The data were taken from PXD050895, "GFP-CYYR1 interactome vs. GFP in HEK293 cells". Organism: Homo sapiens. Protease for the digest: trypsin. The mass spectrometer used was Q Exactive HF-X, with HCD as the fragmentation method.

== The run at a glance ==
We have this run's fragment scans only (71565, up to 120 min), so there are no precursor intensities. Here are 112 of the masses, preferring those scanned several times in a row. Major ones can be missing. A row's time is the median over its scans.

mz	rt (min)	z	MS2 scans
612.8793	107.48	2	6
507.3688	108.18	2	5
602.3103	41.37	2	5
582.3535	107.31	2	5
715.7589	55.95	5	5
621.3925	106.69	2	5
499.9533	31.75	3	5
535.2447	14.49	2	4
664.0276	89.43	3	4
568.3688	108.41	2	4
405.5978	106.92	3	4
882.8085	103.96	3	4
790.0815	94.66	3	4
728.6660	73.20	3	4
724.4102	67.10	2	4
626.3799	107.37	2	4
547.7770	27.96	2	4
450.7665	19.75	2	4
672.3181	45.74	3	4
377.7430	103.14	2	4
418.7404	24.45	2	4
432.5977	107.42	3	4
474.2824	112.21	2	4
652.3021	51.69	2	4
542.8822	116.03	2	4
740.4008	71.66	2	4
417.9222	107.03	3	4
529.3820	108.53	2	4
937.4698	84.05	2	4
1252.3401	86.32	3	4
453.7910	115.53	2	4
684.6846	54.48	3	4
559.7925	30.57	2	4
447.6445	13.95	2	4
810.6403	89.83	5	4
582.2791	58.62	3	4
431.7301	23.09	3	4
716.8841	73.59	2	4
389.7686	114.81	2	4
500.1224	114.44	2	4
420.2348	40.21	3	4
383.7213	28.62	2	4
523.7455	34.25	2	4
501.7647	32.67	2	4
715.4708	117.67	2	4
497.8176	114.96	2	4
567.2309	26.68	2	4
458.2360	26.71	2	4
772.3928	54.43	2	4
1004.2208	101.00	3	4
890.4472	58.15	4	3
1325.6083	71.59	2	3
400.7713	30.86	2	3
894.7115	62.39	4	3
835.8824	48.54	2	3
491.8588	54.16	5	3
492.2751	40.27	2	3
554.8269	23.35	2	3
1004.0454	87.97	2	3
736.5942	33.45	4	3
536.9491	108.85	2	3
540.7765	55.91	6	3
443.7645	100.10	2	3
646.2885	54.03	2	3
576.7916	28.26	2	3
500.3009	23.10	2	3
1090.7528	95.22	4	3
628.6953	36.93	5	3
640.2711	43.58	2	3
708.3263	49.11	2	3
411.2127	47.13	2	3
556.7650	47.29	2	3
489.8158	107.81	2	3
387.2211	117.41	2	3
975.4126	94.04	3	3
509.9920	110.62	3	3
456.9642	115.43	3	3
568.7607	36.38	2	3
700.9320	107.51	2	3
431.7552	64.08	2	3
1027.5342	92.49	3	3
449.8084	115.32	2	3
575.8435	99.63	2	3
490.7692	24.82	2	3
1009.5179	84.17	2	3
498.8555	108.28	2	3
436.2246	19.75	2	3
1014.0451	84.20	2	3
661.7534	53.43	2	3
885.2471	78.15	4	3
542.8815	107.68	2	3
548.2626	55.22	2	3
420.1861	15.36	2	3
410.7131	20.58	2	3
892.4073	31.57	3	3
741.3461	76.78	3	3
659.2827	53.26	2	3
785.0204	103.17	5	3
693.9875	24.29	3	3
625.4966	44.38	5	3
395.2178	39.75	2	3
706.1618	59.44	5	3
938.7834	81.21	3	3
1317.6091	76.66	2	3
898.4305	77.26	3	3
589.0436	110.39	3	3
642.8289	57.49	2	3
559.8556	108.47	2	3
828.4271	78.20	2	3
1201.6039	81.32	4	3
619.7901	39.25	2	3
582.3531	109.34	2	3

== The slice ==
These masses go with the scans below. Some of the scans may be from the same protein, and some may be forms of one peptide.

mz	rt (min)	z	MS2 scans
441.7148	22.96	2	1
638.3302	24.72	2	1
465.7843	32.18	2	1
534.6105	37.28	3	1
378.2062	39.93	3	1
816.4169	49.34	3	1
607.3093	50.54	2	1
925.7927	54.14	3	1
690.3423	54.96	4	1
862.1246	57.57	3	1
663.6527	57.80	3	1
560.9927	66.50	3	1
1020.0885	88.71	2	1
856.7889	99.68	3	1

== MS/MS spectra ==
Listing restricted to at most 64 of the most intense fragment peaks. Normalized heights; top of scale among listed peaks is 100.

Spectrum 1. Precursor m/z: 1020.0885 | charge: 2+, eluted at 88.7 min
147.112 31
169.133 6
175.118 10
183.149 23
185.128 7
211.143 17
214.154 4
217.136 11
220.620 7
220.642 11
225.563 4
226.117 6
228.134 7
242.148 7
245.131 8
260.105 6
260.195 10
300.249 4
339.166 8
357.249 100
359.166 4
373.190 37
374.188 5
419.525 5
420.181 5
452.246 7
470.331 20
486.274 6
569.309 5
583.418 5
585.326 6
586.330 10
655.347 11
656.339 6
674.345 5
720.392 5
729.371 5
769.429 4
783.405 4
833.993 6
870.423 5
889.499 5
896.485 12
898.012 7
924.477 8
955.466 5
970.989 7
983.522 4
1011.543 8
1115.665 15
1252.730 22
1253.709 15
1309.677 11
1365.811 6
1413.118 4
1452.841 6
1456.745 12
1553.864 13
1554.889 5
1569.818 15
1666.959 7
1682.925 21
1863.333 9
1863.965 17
Explained peaks:
mz,ion
147.11,y1
260.20,y2
357.25,y3
470.33,y4
583.42,y5
1115.67,y10
1252.73,y11
1365.81,y12
1452.84,y13
1666.96,y15
833.99,y15^2
898.01,y16^2
245.13,b2
373.19,b3
486.27,b4
674.35,b6
924.48,b8
1011.54,b9
1309.68,b12
655.35,b12^2
1456.75,b13
1569.82,b14
1682.93,b15
889.50,y16-17^2
569.31,b5-18
656.34,b6-18
769.43,b7-18
217.14,a2
983.52,a9
183.15,internal LP-28
211.14,internal LP
214.15,internal QI-28
228.13,internal LN
242.15,internal QI
260.11,internal MQ
Candidate: LMQITSLHSLNAFLLPIK [confident, 99%]
From: GMP synthase [glutamine-hydrolyzing] (GMPS, P49915)

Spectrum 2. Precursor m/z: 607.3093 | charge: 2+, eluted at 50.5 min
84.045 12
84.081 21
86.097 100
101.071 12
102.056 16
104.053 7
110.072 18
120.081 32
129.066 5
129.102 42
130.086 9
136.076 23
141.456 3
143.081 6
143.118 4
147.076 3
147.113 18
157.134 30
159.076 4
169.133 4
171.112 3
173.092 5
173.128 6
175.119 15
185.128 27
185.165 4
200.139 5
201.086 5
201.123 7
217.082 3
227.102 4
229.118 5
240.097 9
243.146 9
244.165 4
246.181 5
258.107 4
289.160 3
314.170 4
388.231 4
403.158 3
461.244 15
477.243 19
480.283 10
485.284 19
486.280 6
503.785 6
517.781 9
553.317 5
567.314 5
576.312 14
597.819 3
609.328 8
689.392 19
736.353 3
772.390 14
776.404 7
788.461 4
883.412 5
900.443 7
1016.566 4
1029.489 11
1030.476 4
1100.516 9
Explained peaks:
mz,ion
147.11,y1
246.18,y2
480.28,y4
609.33,y5
772.39,y6
900.44,y7
1029.49,y8
1100.52,y9
185.13,b2
314.17,b3
129.10,y1-18
130.09,y1-17
883.41,y7-17
157.13,a2
173.09,internal AE-28
201.09,internal AE
217.08,internal ES
240.10,internal EQ-18
258.11,internal EQ
84.05,imm(E-18)
84.08,imm(K-17)
86.10,imm(L/I)
101.07,imm(Q)
102.06,imm(E)
120.08,imm(F)
136.08,imm(Y)
Candidate: LAEQYESFVK [confident, 99%]
From: Akirin-1 (AKIRIN1, Q9H9L7)

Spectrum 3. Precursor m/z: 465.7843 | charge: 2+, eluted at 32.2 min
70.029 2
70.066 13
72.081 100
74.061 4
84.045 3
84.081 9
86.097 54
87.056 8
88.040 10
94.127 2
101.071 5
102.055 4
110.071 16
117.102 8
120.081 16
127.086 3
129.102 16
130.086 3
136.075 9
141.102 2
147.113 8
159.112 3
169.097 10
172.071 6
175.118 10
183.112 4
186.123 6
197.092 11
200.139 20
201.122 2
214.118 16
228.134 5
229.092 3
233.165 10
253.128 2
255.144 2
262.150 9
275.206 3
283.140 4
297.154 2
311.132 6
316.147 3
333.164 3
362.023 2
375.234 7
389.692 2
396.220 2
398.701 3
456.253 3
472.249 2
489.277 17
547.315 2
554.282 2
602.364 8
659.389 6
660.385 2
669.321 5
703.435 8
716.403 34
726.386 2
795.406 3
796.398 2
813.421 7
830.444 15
Explained peaks:
mz,ion
147.11,y1
275.21,y2
703.44,y6
228.13,b2
129.10,y1-18
130.09,y1-17
87.06,a1
200.14,a2
72.08,imm(V)
74.06,imm(T)
84.08,imm(K-17)
86.10,imm(L/I)
88.04,imm(D)
Candidate: NLTDVIKK [fairly confident, 85%]
From: Tudor domain-containing protein 7 (TDRD7, Q8NHU6)
Likely co-fragmented peptide: VNGGLNLSR (2+), giving y1 175.12, b2 214.12, y2 262.15, y3 375.23, y4 489.28, y5 602.36, y7 716.40, y8 830.44

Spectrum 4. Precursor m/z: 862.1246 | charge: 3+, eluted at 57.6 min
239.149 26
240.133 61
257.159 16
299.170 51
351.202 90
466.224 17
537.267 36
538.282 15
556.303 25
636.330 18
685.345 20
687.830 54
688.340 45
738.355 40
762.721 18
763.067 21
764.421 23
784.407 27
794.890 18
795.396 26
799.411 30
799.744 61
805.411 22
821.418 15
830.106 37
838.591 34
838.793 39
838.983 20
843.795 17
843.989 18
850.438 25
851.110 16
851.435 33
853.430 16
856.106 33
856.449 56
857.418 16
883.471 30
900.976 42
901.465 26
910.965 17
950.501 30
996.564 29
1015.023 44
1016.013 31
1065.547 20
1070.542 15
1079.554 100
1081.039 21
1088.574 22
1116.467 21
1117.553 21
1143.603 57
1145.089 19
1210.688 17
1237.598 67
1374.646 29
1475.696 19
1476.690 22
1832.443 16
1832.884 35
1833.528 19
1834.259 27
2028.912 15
Explained peaks:
mz,ion
351.20,y3
466.22,y4
537.27,y5
636.33,y6
764.42,y7
1065.55,y10
1237.60,y12
1374.65,y13
687.83,y13^2
1475.70,y14
738.36,y14^2
794.89,y15^2
851.44,y16^2
900.98,y17^2
950.50,y18^2
1015.02,y19^2
1079.55,y20^2
1143.60,y21^2
805.41,y22^3
299.17,b3
556.30,b5
685.35,b6
784.41,b7
883.47,b8
996.56,b9
1210.69,b11
910.97,b17^2
1070.54,y20-18^2
795.40,b15-17^2
1016.01,b19-17^2
856.11,p-18^3
856.45,p-17^3
257.16,internal QK
1476.69,y14 13C
Candidate: GLQKEEVVLLTHGDSVDKVADGFK [confident, 99%]
From: GMP synthase [glutamine-hydrolyzing] (GMPS, P49915)

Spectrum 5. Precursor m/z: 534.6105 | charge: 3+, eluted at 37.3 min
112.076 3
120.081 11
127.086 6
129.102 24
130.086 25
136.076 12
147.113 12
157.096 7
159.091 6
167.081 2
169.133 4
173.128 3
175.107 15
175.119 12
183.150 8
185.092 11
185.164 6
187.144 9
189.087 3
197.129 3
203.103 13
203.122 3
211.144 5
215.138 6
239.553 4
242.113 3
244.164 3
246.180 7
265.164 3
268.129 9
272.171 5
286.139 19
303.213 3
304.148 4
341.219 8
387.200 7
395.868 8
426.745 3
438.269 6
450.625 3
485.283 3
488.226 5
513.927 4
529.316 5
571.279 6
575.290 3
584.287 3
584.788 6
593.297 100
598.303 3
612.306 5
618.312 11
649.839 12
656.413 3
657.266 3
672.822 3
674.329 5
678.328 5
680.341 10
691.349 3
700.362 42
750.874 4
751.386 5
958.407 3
Explained peaks:
mz,ion
175.12,y1
272.17,y2
529.32,y4
265.16,y4^2
387.20,y6^2
488.23,y8^2
593.30,y10^2
649.84,y11^2
700.36,y12^2
750.87,y13^2
203.10,b2
304.15,b3
958.41,y8-17
584.29,y10-18^2
584.79,y10-17^2
691.35,y12-18^2
185.09,b2-18
286.14,b3-18
175.11,a2
183.15,internal LP-28
187.14,internal TL-28
197.13,internal TL-18
211.14,internal LP
215.14,internal TL
Candidate: TTTLPISDEDRTPR [confident, 99%]
From: GMP synthase [glutamine-hydrolyzing] (GMPS, P49915)

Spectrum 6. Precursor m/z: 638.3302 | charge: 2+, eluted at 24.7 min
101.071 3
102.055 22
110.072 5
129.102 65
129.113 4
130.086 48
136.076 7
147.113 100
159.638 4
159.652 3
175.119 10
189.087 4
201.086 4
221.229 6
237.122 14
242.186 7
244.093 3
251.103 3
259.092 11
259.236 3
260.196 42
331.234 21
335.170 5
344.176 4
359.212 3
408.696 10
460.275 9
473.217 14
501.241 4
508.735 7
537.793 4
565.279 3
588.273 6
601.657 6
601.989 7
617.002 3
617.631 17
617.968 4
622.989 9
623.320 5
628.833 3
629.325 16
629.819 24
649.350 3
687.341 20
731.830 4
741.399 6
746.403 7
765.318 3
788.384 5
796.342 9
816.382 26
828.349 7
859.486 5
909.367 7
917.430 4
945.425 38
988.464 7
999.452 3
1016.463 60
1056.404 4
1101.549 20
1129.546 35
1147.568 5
Explained peaks:
mz,ion
147.11,y1
260.20,y2
331.23,y3
460.28,y4
501.24,b4
588.27,b5
687.34,b6
344.18,b6^2
816.38,b7
408.70,b7^2
945.43,b8
473.22,b8^2
1016.46,b9
508.74,b9^2
1129.55,b10
565.28,b10^2
129.10,y1-18
130.09,y1-17
242.19,y2-18
1101.55,y10-18
335.17,b6-18^2
129.11,a1
788.38,a7
917.43,a8
988.46,a9
629.33,p-18^2
629.82,p-17^2
201.09,internal EA
259.09,internal EE
101.07,imm(Q)
102.06,imm(E)
Candidate: RESQSVEEALK [confident, 99%]
From: GMP synthase [glutamine-hydrolyzing] (GMPS, P49915)
Likely co-fragmented peptide: TYDRDNSGM(+15.99)IDKNELK (3+), giving y6 746.40, b6 765.32, y7 859.49, b8 909.37, b9 1056.40

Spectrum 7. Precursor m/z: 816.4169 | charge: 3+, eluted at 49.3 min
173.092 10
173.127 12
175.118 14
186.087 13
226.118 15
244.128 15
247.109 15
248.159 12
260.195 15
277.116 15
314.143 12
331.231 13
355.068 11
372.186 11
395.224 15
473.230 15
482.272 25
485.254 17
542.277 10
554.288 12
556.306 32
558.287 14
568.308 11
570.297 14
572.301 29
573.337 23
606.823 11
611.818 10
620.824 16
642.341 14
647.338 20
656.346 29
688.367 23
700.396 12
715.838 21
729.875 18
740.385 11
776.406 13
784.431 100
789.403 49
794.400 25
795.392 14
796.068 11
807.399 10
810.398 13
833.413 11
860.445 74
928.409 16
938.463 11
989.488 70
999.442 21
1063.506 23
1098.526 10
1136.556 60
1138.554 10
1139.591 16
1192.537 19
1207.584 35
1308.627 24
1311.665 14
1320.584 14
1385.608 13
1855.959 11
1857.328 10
Explained peaks:
mz,ion
260.20,y2
331.23,y3
573.34,y5
688.37,y6
789.40,y7
860.45,y8
989.49,y9
1136.56,y10
1207.58,y11
1308.63,y12
938.46,y18^2
372.19,b4
473.23,b5
572.30,b6
700.40,b7
485.25,b10^2
1139.59,b12
570.30,b12^2
620.82,b13^2
1311.67,b14
656.35,b14^2
729.88,b15^2
794.40,b16^2
556.31,y5-17
554.29,b6-18
740.39,b8-17
611.82,b13-18^2
647.34,b14-18^2
810.40,p-18^3
173.09,internal TA
244.13,internal DK
277.12,internal FE
314.14,internal NQA
Candidate: GADKTVKGPDGLTAFEATDNQAIK [confident, 99%]
From: Myotrophin (MTPN, P58546)

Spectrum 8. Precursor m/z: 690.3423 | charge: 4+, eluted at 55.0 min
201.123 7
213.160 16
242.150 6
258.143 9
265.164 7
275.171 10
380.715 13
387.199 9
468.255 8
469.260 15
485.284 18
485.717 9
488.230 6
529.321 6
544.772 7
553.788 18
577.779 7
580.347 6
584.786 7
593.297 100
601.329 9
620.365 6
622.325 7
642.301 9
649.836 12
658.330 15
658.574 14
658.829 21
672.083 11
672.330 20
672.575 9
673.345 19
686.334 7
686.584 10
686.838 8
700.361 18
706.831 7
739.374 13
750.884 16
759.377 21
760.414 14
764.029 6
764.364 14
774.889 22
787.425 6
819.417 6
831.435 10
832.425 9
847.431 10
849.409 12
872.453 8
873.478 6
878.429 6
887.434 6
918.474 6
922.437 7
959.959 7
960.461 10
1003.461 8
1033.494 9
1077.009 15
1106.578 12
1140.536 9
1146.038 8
Against scan 5, the neutral mass is about 1156.53 Da heavier. Shared peaks include that scan's y4, y4^2, y6^2, y8^2, y10^2, y11^2, y12^2 and y13^2.
Explained peaks:
mz,ion
529.32,y4
265.16,y4^2
387.20,y6^2
488.23,y8^2
544.77,y9^2
593.30,y10^2
649.84,y11^2
700.36,y12^2
750.88,y13^2
878.43,y16^2
959.96,y17^2
1033.49,y18^2
1077.01,y19^2
764.03,y20^3
849.41,y23^3
213.16,b2
584.79,y10-17^2
764.36,y20^3 13C
960.46,y17^2 13C
Candidate: VINAAHSFYN(-17.03)GTTTLPISDEDRTPR [leaning, 70%]
From: GMP synthase [glutamine-hydrolyzing] (GMPS, P49915), if the peptide is right

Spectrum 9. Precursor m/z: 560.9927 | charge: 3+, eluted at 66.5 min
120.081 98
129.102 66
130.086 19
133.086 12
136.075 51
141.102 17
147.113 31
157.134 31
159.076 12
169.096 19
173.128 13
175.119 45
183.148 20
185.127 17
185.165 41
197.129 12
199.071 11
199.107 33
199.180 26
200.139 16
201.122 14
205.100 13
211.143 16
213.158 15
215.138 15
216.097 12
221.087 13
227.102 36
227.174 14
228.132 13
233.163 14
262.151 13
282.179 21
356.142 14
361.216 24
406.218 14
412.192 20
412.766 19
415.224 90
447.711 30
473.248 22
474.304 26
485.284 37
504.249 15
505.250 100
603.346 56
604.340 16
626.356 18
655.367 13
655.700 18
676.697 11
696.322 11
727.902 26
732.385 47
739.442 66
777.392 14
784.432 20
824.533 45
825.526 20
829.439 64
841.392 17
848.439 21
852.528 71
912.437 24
Explained peaks:
mz,ion
175.12,y1
262.15,y2
361.22,y3
474.30,y4
603.35,y5
732.39,y6
829.44,y7
415.22,y7^2
727.90,y13^2
784.43,y14^2
227.17,b2
739.44,b7
852.53,b8
604.34,b11^2
406.22,y7-18^2
199.18,a2
824.53,a8
356.14,internal PEE
Candidate: ILGRELGLPEELVSR [confident, 99%]
From: GMP synthase [glutamine-hydrolyzing] (GMPS, P49915)

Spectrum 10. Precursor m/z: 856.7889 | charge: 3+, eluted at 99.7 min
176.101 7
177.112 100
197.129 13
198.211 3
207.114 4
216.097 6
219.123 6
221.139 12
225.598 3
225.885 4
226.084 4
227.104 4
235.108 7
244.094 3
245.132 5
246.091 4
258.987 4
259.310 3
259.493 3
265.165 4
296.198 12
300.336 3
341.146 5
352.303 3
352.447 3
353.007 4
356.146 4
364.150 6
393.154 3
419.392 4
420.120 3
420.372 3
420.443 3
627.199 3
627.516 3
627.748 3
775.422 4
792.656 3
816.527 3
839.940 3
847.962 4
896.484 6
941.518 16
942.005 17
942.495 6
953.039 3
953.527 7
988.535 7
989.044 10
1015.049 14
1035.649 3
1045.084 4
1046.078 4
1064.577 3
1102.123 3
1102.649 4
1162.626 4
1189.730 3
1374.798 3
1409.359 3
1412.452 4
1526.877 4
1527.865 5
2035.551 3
Explained peaks:
mz,ion
1526.88,y13
941.52,y16^2
1015.05,y17^2
1064.58,y18^2
1162.63,y20^2
244.09,b2
341.15,b3
226.08,b2-18
216.10,a2
Candidate: NEPVVFPEEPEISEELKDLILK via the M+1 peak [fairly confident, 85%]
From: Calcium/calmodulin-dependent protein kinase kinase 1 (CAMKK1, Q8N5S9)

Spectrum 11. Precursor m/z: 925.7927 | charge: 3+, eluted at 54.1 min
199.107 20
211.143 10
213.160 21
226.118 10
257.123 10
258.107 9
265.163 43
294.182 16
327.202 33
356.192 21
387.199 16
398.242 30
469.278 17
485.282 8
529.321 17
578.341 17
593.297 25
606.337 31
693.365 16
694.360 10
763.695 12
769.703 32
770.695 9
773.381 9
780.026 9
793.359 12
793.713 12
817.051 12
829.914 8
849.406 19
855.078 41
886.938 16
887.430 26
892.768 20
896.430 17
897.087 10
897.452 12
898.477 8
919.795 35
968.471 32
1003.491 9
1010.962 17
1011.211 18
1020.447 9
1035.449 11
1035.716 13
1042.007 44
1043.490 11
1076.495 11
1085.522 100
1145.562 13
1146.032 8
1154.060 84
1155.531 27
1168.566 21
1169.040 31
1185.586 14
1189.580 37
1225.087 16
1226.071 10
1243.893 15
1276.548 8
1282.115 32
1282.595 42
Relative to scan 5, this peptide measures about 1173.55 Da heavier. Shared peaks include scan 5's y4, y4^2, y6^2 and y10^2.
Explained peaks:
mz,ion
529.32,y4
265.16,y4^2
773.38,y6
387.20,y6^2
1185.59,y10
593.30,y10^2
829.91,y15^2
886.94,y16^2
968.47,y17^2
1042.01,y18^2
1085.52,y19^2
1154.06,y20^2
1189.58,y21^2
1225.09,y22^2
1282.12,y23^2
855.08,y23^3
892.77,y24^3
213.16,b2
327.20,b3
398.24,b4
469.28,b5
606.34,b6
693.37,b7
1003.49,b9
356.19,y3-17
1168.57,y10-17
578.34,a6
919.80,p-18^3
199.11,internal TP
211.14,internal LP
257.12,internal NAA
Candidate: VINAAHSFYNGTTTLPISDEDRTPR [confident, 99%]
From: GMP synthase [glutamine-hydrolyzing] (GMPS, P49915)

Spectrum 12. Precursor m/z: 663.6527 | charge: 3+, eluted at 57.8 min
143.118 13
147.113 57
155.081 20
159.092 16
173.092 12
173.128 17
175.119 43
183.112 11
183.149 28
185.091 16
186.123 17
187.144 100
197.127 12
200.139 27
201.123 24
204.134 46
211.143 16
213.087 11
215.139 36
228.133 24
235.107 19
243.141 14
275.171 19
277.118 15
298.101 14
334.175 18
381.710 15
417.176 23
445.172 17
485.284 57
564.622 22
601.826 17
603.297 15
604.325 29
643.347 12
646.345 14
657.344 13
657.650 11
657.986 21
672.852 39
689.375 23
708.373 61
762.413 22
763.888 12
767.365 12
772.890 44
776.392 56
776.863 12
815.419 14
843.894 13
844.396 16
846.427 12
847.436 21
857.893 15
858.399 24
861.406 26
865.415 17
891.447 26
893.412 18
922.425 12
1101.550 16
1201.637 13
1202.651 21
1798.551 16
Explained peaks:
mz,ion
147.11,y1
204.13,y2
275.17,y3
604.33,y11^2
672.85,y12^2
708.37,y13^2
772.89,y14^2
846.43,y15^2
564.62,y15^3
298.10,b3
445.17,b4
857.89,b15^2
893.41,b16^2
186.12,y2-18
763.89,y14-18^2
155.08,a2
417.18,a4
657.65,p-18^3
657.99,p-18^3 13C
858.40,b15^2 13C
Candidate: (-17.03)-QADFEAHNILRESGYAGK [fairly confident, 90%]
From: GMP synthase [glutamine-hydrolyzing] (GMPS, P49915)

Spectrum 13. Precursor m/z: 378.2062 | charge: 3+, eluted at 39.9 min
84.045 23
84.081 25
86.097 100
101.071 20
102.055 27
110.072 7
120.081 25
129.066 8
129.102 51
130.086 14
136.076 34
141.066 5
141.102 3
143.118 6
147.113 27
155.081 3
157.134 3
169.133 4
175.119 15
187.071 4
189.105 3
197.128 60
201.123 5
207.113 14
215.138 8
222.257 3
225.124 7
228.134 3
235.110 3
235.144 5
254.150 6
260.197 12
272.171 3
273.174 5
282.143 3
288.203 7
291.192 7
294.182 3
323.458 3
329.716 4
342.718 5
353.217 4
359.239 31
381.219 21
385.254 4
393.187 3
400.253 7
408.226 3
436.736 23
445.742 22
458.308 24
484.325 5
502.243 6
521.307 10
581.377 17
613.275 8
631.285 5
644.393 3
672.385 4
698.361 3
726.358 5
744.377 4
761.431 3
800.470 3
Explained peaks:
mz,ion
147.11,y1
260.20,y2
273.17,y4^2
329.72,y5^2
761.43,y6
381.22,y6^2
445.74,y7^2
744.38,b6
129.10,y1-18
130.09,y1-17
436.74,y7-18^2
225.12,b2-18
726.36,b6-18
102.06,a1
215.14,a2
502.24,internal ECIR
84.05,imm(E-18)
84.08,imm(K-17)
86.10,imm(L/I)
Candidate: ELECIREIK [confident, 99%]
From: GMP synthase [glutamine-hydrolyzing] (GMPS, P49915)

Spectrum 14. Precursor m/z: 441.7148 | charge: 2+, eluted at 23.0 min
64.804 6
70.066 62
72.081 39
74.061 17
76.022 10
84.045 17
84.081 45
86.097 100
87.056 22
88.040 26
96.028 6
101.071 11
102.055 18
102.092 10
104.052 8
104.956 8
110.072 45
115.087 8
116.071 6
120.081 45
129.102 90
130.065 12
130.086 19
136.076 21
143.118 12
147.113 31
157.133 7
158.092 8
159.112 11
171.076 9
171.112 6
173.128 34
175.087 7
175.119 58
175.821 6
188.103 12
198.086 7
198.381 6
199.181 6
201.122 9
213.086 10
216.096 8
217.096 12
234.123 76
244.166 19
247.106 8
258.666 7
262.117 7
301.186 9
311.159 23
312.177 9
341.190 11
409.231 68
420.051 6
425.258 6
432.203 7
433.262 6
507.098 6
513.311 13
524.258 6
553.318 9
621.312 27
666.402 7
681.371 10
Explained peaks:
mz,ion
175.12,y1
312.18,y2
409.23,y3
524.26,y4
621.31,y5
311.16,y5^2
262.12,b2
158.09,y1-17
87.06,a1
234.12,a2
70.07,imm(P)
88.04,imm(D)
110.07,imm(H)
120.08,imm(F)
Candidate: NFPDPHR [confident, 98%]
From: Tudor domain-containing protein 7 (TDRD7, Q8NHU6)

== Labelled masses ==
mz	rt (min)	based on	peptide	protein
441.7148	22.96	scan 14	NFPDPHR	TDRD7
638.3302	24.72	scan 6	RESQSVEEALK	GMPS
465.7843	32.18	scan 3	NLTDVIKK	TDRD7
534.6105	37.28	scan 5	TTTLPISDEDRTPR	GMPS
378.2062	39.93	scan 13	ELECIREIK	GMPS
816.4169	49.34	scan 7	GADKTVKGPDGLTAFEATDNQAIK	MTPN
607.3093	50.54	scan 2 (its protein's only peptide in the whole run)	LAEQYESFVK	AKIRIN1 (rests on one peptide)
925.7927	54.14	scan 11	VINAAHSFYNGTTTLPISDEDRTPR	GMPS
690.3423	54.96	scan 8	VINAAHSFYN(-17.03)GTTTLPISDEDRTPR (uncertain)	GMPS, if the peptide is right
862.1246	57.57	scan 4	GLQKEEVVLLTHGDSVDKVADGFK	GMPS
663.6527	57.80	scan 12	(-17.03)-QADFEAHNILRESGYAGK	GMPS
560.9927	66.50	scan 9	ILGRELGLPEELVSR	GMPS
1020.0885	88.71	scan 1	LMQITSLHSLNAFLLPIK	GMPS
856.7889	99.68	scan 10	NEPVVFPEEPEISEELKDLILK via the M+1 peak	CAMKK1

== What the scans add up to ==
- Scans 1, 4, 5, 6, 9, 11, 12 and 13: 8 peptides of GMP synthase [glutamine-hydrolyzing] (GMPS, P49915). These scans cover residues 142-165, 223-231, 278-288, 296-320, 421-435, 498-515 and 590-607 of its 693 residues. Scan 8 may belong here too.
- Scans 3 and 14: 2 peptides of Tudor domain-containing protein 7 (TDRD7, Q8NHU6). These scans cover residues 824-830 and 880-887 of its 1098 residues.